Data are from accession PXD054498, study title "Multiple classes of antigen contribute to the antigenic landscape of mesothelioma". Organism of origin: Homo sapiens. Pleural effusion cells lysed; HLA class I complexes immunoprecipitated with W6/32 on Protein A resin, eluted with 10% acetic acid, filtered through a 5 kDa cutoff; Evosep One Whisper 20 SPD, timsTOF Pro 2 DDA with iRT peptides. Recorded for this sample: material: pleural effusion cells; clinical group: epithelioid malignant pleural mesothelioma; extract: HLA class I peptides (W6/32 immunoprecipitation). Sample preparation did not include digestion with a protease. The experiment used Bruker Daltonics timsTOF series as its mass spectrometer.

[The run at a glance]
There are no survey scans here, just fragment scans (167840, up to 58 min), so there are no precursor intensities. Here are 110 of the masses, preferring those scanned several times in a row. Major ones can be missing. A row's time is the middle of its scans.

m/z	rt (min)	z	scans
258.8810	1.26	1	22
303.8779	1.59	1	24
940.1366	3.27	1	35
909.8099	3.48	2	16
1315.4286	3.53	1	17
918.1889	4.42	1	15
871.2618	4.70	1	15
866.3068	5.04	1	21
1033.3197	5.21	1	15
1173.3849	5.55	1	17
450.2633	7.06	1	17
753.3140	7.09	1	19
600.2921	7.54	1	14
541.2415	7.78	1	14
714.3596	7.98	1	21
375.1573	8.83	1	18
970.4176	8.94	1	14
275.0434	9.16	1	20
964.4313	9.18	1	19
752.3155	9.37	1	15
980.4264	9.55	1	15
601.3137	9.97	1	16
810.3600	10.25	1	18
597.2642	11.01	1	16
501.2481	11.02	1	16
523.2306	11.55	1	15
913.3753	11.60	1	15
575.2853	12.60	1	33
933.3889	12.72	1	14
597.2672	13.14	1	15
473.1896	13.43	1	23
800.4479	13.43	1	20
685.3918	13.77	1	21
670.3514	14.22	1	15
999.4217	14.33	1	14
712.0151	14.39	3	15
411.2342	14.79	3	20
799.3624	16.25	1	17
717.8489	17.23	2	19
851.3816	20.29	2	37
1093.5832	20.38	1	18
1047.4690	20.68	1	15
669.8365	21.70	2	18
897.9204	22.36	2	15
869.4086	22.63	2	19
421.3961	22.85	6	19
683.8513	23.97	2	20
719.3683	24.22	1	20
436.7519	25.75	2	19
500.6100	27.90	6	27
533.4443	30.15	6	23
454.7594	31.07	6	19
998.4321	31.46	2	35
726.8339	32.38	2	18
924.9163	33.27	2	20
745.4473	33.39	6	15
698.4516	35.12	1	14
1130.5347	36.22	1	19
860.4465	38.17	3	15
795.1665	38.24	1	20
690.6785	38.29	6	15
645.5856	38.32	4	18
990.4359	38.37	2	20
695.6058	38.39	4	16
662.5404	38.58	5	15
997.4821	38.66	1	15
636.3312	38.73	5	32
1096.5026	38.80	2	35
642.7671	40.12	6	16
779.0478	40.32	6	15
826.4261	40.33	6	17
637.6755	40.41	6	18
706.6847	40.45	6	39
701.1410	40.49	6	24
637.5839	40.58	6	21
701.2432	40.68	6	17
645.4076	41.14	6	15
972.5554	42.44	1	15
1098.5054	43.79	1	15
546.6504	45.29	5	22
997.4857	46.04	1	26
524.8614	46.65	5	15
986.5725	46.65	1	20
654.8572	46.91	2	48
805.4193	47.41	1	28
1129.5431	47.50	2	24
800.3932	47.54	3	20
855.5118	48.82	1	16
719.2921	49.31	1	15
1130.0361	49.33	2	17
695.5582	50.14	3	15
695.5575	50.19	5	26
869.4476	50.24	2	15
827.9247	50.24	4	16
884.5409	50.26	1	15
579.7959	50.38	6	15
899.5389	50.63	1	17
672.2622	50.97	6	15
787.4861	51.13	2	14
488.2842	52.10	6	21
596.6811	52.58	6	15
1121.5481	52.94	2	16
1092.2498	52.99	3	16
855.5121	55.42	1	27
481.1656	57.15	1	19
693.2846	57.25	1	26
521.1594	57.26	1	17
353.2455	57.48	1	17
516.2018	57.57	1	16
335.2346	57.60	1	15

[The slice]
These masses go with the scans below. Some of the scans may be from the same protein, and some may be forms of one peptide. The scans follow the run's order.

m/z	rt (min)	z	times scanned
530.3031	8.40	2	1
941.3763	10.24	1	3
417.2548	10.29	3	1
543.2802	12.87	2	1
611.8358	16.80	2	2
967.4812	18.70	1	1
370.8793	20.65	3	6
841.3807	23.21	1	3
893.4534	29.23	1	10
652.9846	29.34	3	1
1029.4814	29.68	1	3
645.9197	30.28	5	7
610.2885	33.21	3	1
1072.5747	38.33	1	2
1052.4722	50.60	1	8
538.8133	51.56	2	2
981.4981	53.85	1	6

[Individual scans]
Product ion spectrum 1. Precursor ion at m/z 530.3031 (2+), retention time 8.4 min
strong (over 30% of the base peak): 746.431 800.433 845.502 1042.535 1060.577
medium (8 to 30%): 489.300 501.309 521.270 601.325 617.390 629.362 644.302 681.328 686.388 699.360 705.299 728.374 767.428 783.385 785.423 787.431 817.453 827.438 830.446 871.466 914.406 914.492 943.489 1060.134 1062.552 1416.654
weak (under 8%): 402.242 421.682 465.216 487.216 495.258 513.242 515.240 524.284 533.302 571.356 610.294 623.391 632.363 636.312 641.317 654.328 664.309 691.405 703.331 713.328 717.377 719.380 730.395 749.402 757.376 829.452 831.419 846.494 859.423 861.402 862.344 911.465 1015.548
Proposed sequence: DVVEKTIQK [99%]
Interpreted peaks:
489.300,y4
617.390,y5
746.431,y6
845.502,y7
785.423,b7
654.328,b6-18
767.428,b7-18
846.494,y7 isotope

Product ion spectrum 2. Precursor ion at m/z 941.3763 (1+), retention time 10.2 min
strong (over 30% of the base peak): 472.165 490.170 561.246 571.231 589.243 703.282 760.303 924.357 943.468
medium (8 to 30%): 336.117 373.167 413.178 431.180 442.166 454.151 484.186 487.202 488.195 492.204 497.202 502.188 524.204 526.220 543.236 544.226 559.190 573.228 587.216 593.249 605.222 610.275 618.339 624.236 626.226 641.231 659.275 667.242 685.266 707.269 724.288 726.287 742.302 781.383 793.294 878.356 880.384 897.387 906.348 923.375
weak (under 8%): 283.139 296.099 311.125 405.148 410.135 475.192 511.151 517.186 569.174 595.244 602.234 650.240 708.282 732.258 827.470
Proposed sequence: SEDTGVNGY [99%]
Interpreted peaks:
610.275,y6
490.170,b5
589.243,b6
703.282,b7
760.303,b8
492.204,y5-17
593.249,y6-17
708.282,y7-17
472.165,b5-18
571.231,b6-18
685.266,b7-18
742.302,b8-18
561.246,a6
923.375,precursor-18
924.357,precursor-17
373.167,int. DTGV

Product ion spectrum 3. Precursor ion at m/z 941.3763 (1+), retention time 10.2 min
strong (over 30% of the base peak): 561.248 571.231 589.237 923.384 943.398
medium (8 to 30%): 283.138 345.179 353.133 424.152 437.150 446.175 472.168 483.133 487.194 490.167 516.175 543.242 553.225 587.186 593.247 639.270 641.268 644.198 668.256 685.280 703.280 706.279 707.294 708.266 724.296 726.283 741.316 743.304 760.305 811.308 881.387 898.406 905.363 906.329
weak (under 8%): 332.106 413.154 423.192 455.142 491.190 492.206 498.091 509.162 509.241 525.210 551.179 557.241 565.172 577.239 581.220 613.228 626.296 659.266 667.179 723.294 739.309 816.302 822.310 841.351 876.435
The same precursor as scan 2 and at about the same time. Recurring here: scan 2's b5, b6, b7 and b8.
Proposed sequence: SEDTGVNGY [99%]
Interpreted peaks:
353.133,y3
509.241,y5
332.106,b3
490.167,b5
589.237,b6
703.280,b7
760.305,b8
492.206,y5-17
593.247,y6-17
707.294,y7-18
708.266,y7-17
472.168,b5-18
571.231,b6-18
685.280,b7-18
561.248,a6
923.384,precursor-18

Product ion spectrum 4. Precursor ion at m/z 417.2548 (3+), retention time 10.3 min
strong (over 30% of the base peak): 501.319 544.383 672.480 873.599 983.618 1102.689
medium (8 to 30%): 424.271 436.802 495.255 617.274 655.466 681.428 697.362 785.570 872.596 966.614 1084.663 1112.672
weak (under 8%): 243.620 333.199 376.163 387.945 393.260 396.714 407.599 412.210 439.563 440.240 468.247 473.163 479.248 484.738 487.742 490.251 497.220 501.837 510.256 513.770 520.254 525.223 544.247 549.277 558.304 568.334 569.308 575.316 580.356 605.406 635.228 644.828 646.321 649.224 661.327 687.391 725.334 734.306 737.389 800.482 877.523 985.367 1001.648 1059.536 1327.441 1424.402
Proposed sequence: FTESLKKIKR [99%]
Interpreted peaks:
544.383,y4
672.480,y5
785.570,y6
872.596,y7
436.802,y7^2+
1001.648,y8
501.319,y8^2+
1102.689,y9
655.466,y5-17
983.618,y8-18
1084.663,y9-18

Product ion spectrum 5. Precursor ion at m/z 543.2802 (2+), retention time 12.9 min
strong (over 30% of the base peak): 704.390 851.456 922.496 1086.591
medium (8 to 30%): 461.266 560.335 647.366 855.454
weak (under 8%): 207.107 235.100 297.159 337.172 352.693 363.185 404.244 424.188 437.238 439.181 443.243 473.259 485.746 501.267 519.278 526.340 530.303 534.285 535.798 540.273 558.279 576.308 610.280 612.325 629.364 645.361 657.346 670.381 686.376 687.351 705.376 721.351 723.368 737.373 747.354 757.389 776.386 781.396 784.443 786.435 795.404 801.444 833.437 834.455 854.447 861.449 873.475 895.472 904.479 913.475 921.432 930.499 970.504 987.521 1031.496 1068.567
Proposed sequence: YAFGSVGKEK [99%]
Interpreted peaks:
404.244,y3
461.266,y4
560.335,y5
647.366,y6
704.390,y7
352.693,y7^2+
851.456,y8
922.496,y9
235.100,b2
439.181,b4
443.243,y4-18
629.364,y6-18
686.376,y7-18
687.351,y7-17
833.437,y8-18
904.479,y9-18
921.432,b9-18
207.107,a2
534.285,precursor-18^2+

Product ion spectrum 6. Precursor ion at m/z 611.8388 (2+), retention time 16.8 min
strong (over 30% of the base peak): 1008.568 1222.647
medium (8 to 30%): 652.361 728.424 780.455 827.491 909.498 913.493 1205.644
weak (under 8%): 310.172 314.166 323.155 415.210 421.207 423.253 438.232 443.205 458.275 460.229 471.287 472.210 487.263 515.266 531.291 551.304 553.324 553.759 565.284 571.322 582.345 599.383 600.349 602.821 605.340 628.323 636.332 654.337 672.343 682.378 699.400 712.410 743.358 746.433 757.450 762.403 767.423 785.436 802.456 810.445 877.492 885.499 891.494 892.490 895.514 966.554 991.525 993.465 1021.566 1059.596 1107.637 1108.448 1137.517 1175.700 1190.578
Against scan 1, the neutral mass is about 163.07 Da heavier. The peaks in common include scan 1's b7. Moved by the same mass: that scan's y4 to 652.361 (y5 here), y5 to 780.455 (y6 here), y6 to 909.498 (y7 here), y7 to 1008.568 (y8 here).
Proposed sequence: DVVEKTIQKY [99%]
Interpreted peaks:
310.172,y2
438.232,y3
551.304,y4
652.361,y5
780.455,y6
909.498,y7
1008.568,y8
1107.637,y9
314.166,b3
443.205,b4
672.343,b6
785.436,b7
913.493,b8
421.207,y3-17
891.494,y7-18
892.490,y7-17
991.525,y8-17
654.337,b6-18
767.423,b7-18
415.210,a4
757.450,a7
885.499,a8
602.821,precursor-18^2+
1222.647,precursor
471.287,int. KTIQ

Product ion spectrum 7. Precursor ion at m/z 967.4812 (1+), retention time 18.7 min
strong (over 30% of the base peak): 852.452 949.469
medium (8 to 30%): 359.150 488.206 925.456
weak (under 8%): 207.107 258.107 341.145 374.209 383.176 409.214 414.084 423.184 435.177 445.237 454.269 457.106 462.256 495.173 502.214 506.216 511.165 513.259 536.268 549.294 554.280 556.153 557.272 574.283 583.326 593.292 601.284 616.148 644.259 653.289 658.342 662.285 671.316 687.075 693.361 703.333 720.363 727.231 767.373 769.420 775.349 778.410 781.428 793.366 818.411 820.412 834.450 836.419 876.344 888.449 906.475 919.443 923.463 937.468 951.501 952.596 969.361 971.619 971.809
Proposed sequence: DAATFSSLR [99%]
Interpreted peaks:
462.256,y4
781.428,y7
852.452,y8
258.107,b3
359.150,b4
506.216,b5
793.366,b8
445.237,y4-17
693.361,y6-17
834.450,y8-18
341.145,b4-18
488.206,b5-18
662.285,b7-18
775.349,b8-18
949.469,precursor-18
423.184,int. TFSS

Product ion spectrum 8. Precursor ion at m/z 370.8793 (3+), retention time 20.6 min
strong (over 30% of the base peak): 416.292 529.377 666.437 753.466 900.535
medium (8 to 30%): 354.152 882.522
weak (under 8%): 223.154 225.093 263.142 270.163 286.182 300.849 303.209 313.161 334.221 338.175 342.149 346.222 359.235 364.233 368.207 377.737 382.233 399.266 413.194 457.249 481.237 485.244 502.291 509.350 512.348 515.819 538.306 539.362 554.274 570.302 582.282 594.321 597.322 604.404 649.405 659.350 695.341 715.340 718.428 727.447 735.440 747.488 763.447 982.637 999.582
Proposed sequence: (pyro)-QVFSHLKRL [90%]
Interpreted peaks:
416.292,y3
529.377,y4
666.437,y5
753.466,y6
900.535,y7
300.849,y7^3+
999.582,y8
695.341,b6
399.266,y3-17
512.348,y4-17
649.405,y5-17
735.440,y6-18
882.522,y7-18
225.093,int. SH
338.175,int. SHL
485.244,int. FSHL

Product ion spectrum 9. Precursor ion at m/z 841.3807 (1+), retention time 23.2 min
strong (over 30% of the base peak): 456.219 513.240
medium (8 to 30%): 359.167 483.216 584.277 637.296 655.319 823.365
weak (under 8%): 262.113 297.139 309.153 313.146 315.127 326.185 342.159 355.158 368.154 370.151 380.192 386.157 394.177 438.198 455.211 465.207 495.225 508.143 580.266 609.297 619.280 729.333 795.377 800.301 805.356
Proposed sequence: GEAAGPPGW [99%]
Interpreted peaks:
262.113,y2
359.167,y3
456.219,y4
513.240,y5
584.277,y6
655.319,y7
386.157,b5
483.216,b6
580.266,b7
637.296,b8
368.154,b5-18
465.207,b6-18
619.280,b8-18
609.297,a8
823.365,precursor-18
309.153,int. GPPG

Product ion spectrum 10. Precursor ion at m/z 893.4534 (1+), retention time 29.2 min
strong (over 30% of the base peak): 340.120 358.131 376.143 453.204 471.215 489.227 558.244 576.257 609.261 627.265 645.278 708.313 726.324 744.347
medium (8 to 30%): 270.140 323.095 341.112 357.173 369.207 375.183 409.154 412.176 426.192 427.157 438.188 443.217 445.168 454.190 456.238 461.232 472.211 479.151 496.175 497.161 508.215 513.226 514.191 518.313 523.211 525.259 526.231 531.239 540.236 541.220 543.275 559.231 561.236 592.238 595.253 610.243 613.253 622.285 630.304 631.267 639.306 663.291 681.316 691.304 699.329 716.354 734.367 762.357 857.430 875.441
Proposed sequence: NSSSISSVL [99%]
Interpreted peaks:
518.313,y5
376.143,b4
489.227,b5
576.257,b6
663.291,b7
762.357,b8
358.131,b4-18
471.215,b5-18
558.244,b6-18
559.231,b6-17
645.278,b7-18
744.347,b8-18
461.232,a5
734.367,a8
875.441,precursor-18
375.183,int. SSSI
472.211,b5-18 isotope

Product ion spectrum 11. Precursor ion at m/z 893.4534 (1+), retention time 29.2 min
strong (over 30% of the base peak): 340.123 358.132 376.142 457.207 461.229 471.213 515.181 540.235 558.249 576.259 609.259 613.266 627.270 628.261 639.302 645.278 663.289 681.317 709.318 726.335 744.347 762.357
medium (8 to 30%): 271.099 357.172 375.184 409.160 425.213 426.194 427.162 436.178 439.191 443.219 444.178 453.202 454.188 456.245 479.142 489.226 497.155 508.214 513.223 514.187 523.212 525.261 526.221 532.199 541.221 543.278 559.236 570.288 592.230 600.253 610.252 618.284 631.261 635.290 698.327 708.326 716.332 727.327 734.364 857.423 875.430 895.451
The same precursor as scan 10 and at about the same time. The peaks in common include scan 10's b4, b5, b6, b7 and b8.
Proposed sequence: NSSSISSVL [98%]
Interpreted peaks:
376.142,b4
489.226,b5
576.259,b6
663.289,b7
762.357,b8
358.132,b4-18
471.213,b5-18
558.249,b6-18
559.236,b6-17
645.278,b7-18
744.347,b8-18
461.229,a5
635.290,a7
734.364,a8
375.184,int. SSSI

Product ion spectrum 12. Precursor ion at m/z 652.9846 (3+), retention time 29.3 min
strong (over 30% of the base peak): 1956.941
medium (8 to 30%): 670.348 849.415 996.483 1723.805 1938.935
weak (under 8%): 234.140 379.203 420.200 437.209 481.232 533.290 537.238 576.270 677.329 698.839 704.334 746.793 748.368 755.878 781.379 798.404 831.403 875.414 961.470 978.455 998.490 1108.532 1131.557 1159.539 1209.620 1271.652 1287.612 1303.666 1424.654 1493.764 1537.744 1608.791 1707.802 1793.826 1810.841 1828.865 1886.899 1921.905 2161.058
Proposed sequence: ANSRFATTFYQHLADSK [99%]
Interpreted peaks:
234.140,y2
420.200,y4
533.290,y5
670.348,y6
798.404,y7
961.470,y8
481.232,y8^2+
1108.532,y9
748.368,b7
849.415,b8
996.483,b9
1159.539,b10
1287.612,b11
1424.654,b12
1537.744,b13
1608.791,b14
1723.805,b15
1810.841,b16
781.379,y7-17
755.878,y13-18^2+
831.403,b8-18
978.455,b9-18
1793.826,b16-17
1131.557,a10
1956.941,precursor
379.203,int. QHL
437.209,int. HLAD

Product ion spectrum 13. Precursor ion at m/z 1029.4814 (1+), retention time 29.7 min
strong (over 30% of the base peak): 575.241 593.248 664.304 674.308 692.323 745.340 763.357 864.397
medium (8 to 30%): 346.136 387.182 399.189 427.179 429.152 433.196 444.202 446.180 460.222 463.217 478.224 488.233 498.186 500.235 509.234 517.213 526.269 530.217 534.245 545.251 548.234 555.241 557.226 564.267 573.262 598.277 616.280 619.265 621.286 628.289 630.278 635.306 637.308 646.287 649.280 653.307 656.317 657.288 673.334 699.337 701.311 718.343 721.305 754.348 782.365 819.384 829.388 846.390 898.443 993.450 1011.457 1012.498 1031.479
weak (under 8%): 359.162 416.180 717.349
Proposed sequence: FTQTDVATF [99%]
Interpreted peaks:
653.307,y6
478.224,b4
593.248,b5
692.323,b6
763.357,b7
864.397,b8
534.245,y5-18
635.306,y6-18
460.222,b4-18
575.241,b5-18
674.308,b6-18
745.340,b7-18
846.390,b8-18
1011.457,precursor-18
387.182,int. TDVA
444.202,int. QTDV
446.180,int. TQTD

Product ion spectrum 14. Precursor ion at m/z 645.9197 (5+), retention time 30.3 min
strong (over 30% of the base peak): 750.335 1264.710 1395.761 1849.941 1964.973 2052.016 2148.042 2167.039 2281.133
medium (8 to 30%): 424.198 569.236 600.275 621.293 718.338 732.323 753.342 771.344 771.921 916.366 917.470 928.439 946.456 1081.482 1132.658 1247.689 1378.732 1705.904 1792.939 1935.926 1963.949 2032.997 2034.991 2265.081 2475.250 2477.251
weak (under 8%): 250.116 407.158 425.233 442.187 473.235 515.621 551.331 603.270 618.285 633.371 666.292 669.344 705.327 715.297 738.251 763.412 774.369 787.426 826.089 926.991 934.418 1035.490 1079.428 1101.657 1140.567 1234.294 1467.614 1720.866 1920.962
Proposed sequence: no confident match

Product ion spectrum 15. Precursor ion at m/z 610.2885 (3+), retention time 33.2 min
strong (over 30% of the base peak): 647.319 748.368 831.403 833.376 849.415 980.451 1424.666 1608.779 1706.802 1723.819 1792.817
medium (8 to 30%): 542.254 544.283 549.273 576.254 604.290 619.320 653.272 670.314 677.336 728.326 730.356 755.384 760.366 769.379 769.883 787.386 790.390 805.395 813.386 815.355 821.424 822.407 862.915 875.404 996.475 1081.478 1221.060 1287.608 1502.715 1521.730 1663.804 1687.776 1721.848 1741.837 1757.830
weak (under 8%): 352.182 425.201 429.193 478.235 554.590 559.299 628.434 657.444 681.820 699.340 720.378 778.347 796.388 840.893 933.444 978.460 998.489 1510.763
Against scan 12, this peptide measures about 128.09 Da lighter. Recurring here: that scan's b7, b8, b9, b11, b12, b14 and b15. Moved by the same mass: scan 12's y6 to 542.254 (y5 here), y7 to 670.314 (y6 here), y8 to 833.376 (y7 here), y9 to 980.451 (y8 here).
Proposed sequence: ANSRFATTFYQHLADS [99%]
Interpreted peaks:
542.254,y5
670.314,y6
833.376,y7
980.451,y8
1081.478,y9
822.407,y14^2+
1757.830,y15
647.319,b6
748.368,b7
849.415,b8
425.201,b8^2+
996.475,b9
1287.608,b11
1424.666,b12
769.379,b13^2+
1608.779,b14
1723.819,b15
653.272,y6-17
815.355,y7-18
769.883,y13-18^2+
813.386,y14-18^2+
730.356,b7-18
831.403,b8-18
978.460,b9-18
760.366,b13-18^2+
796.388,b14-17^2+
1706.802,b15-17
619.320,a6
720.378,a7
821.424,a8
604.290,precursor-18^3+
429.193,int. YQH
576.254,int. FYQH

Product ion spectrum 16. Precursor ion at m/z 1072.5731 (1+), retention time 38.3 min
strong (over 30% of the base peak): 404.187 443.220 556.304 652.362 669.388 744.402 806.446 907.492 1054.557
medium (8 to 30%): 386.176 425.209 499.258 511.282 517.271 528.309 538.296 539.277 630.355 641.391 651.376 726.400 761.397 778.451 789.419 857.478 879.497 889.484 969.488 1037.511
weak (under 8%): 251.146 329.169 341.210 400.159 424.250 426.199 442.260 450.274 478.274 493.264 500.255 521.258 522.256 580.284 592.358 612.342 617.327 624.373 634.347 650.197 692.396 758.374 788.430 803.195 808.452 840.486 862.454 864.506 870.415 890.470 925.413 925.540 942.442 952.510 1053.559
Proposed sequence: NTINLIHTF [99%]
Interpreted peaks:
404.187,y3
517.271,y4
630.355,y5
744.402,y6
857.478,y7
443.220,b4
556.304,b5
669.388,b6
806.446,b7
907.492,b8
386.176,y3-18
499.258,y4-18
612.342,y5-18
425.209,b4-18
426.199,b4-17
538.296,b5-18
539.277,b5-17
651.376,b6-18
652.362,b6-17
788.430,b7-18
789.419,b7-17
889.484,b8-18
890.470,b8-17
528.309,a5
641.391,a6
778.451,a7
879.497,a8
1054.557,precursor-18
251.146,int. IH
341.210,int. INL
442.260,int. TINL
478.274,int. NLIH
500.255,y4-18 isotope

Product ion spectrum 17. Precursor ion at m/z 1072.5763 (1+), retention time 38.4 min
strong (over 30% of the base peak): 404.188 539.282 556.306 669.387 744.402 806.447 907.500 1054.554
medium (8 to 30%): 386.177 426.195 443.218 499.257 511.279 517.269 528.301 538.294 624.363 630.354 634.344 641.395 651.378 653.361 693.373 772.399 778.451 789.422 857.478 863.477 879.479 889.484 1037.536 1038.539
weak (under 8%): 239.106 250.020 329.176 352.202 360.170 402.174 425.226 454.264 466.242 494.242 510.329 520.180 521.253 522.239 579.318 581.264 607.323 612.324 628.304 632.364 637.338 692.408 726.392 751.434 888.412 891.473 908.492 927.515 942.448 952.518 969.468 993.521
The same precursor as scan 16 and at about the same time. The peaks in common include scan 16's b6, b7, b8, y3, y4, y5, y6 and y7.
Proposed sequence: NTINLIHTF [99%]
Interpreted peaks:
404.188,y3
517.269,y4
630.354,y5
744.402,y6
857.478,y7
329.176,b3
443.218,b4
556.306,b5
669.387,b6
806.447,b7
907.500,b8
386.177,y3-18
499.257,y4-18
726.392,y6-18
426.195,b4-17
538.294,b5-18
539.282,b5-17
651.378,b6-18
789.422,b7-17
889.484,b8-18
528.301,a5
641.395,a6
778.451,a7
1054.554,precursor-18
908.492,b8 isotope

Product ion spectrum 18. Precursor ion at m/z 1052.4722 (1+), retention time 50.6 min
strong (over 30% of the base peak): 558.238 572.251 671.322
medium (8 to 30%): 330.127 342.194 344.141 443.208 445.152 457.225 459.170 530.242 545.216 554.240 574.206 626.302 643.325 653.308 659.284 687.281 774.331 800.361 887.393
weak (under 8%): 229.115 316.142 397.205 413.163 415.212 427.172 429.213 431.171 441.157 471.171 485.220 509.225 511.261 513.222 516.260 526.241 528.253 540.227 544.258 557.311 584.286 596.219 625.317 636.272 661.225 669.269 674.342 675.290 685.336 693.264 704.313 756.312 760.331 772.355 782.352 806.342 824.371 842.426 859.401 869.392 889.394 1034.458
Proposed sequence: DIIDDVESF [99%]
Interpreted peaks:
824.371,y7
229.115,b2
342.194,b3
457.225,b4
572.251,b5
671.322,b6
800.361,b7
887.393,b8
693.264,y6-18
806.342,y7-18
554.240,b5-18
653.308,b6-18
782.352,b7-18
869.392,b8-18
544.258,a5
643.325,a6
772.355,a7
859.401,a8
1034.458,precursor-18
316.142,int. VES
330.127,int. DDV
344.141,int. IDD
431.171,int. DVES
443.208,int. IDDV
459.170,int. DDVE

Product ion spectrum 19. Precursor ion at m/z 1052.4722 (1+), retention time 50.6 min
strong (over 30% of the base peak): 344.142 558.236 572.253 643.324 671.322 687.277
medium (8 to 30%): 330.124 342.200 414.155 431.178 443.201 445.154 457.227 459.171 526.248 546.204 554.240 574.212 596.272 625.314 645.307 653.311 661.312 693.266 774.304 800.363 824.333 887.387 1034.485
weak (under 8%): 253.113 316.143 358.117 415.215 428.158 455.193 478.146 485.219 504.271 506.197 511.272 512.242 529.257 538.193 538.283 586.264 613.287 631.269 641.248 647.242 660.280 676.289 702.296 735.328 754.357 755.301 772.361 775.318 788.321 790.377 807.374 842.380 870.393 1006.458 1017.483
The same precursor as scan 18 and at about the same time. Shared peaks include scan 18's b3, b4, b5, b6, b7 and b8.
Proposed sequence: DIIDDVESF [98%]
Interpreted peaks:
342.200,b3
457.227,b4
572.253,b5
671.322,b6
800.363,b7
887.387,b8
693.266,y6-18
554.240,b5-18
653.311,b6-18
643.324,a6
772.361,a7
316.143,int. VES
330.124,int. DDV
344.142,int. IDD
431.178,int. DVES
459.171,int. DDVE

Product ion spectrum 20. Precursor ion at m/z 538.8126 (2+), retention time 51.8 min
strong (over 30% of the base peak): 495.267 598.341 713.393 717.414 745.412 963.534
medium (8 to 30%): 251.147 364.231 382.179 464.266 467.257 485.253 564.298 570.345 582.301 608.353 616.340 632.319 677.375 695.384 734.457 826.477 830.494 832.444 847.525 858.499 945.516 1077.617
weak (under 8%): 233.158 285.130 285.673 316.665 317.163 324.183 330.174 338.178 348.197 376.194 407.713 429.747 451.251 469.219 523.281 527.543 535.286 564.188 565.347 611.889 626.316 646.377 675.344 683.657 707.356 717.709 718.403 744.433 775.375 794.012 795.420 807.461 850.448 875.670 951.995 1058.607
Proposed sequence: IHLPHFISL [99%]
Interpreted peaks:
616.340,y5
713.393,y6
826.477,y7
963.534,y8
251.147,b2
364.231,b3
598.341,b5
745.412,b6
858.499,b7
429.747,b7^2+
945.516,b8
695.384,y6-18
348.197,y6-18^2+
464.266,b8-18^2+
570.345,a5
717.414,a6
830.494,a7
285.130,int. HF
382.179,int. PHF
485.253,int. HLPH
495.267,int. LPHF
582.301,int. PHFIS

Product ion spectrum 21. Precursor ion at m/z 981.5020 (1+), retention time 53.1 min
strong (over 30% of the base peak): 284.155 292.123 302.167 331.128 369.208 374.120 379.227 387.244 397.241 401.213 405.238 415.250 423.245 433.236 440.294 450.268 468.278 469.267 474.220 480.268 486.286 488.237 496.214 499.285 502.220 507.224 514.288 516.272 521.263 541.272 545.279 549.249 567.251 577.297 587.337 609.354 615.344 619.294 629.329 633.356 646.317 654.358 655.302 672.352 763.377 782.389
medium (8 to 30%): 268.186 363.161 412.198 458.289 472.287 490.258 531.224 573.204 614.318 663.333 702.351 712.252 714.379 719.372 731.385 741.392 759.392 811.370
Proposed sequence: TVTIAFGSW [99%]
Interpreted peaks:
292.123,y2
496.214,y4
567.251,y5
302.167,b3
415.250,b4
486.286,b5
633.356,b6
763.377,y7-18
397.241,b4-18
468.278,b5-18
615.344,b6-18
759.392,b8-18
458.289,a5
363.161,int. AFGS
433.236,int. TIAF

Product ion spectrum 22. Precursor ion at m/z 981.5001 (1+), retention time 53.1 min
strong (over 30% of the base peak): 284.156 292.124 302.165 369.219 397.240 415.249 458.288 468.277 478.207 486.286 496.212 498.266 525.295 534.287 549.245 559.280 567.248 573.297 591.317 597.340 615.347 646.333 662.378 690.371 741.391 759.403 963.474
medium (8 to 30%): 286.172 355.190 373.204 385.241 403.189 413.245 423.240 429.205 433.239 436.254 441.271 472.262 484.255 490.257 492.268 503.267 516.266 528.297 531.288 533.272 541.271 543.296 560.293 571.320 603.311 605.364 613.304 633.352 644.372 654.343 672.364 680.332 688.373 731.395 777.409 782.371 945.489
The same precursor as scan 21 and at about the same time. Recurring here: that scan's b3, b4, b5, b6, y2, y4 and y5.
Proposed sequence: TVTIAFGSW [99%]
Interpreted peaks:
292.124,y2
496.212,y4
567.248,y5
680.332,y6
302.165,b3
415.249,b4
486.286,b5
633.352,b6
690.371,b7
777.409,b8
478.207,y4-18
397.240,b4-18
468.277,b5-18
615.347,b6-18
672.364,b7-18
458.288,a5
605.364,a6
662.378,a7
963.474,precursor-18
286.172,int. TIA
385.241,int. VTIA
433.239,int. TIAF

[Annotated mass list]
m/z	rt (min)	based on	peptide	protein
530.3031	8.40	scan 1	DVVEKTIQK	CD37
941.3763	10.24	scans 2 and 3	SEDTGVNGY	BAHD1
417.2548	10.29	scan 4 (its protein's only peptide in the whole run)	FTESLKKIKR	SPAST (rests on one peptide)
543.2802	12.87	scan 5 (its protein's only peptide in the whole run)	YAFGSVGKEK	FKBP4 (rests on one peptide)
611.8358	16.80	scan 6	DVVEKTIQKY	CD37
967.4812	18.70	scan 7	DAATFSSLR	BICD2 (or a close relative)
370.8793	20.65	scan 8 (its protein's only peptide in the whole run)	(pyro)-QVFSHLKRL	TSEN54 (rests on one peptide)
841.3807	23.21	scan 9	GEAAGPPGW	BAHD1
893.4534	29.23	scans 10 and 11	NSSSISSVL	FXR2
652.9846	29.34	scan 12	ANSRFATTFYQHLADSK	SERPINC1
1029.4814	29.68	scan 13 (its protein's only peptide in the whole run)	FTQTDVATF	HTD2 (rests on one peptide)
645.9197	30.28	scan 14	unknown	-
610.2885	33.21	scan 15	ANSRFATTFYQHLADS	SERPINC1
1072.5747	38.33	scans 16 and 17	NTINLIHTF	ARPC2
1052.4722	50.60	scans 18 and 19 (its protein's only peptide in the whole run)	DIIDDVESF	PRPSAP1 (rests on one peptide)
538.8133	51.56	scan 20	IHLPHFISL	CARD8
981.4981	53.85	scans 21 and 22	TVTIAFGSW	CARD8

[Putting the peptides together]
- Scans 1 and 6: 2 peptides of Leukocyte antigen CD37 (CD37, P11049). These scans cover residues 121-130 of its 281 residues.
- Scans 2, 3 and 9: 2 peptides of Bromo adjacent homology domain-containing 1 protein (BAHD1, Q8TBE0). These scans cover residues 267-275 and 441-449 of its 780 residues.
- Scans 12 and 15: 2 peptides of Antithrombin-III (SERPINC1, P01008). These scans cover residues 86-102 of its 464 residues.
- Scans 20, 21 and 22: 2 peptides of Caspase recruitment domain-containing protein 8 (CARD8, Q9Y2G2). These scans cover residues 206-214 and 248-256 of its 537 residues.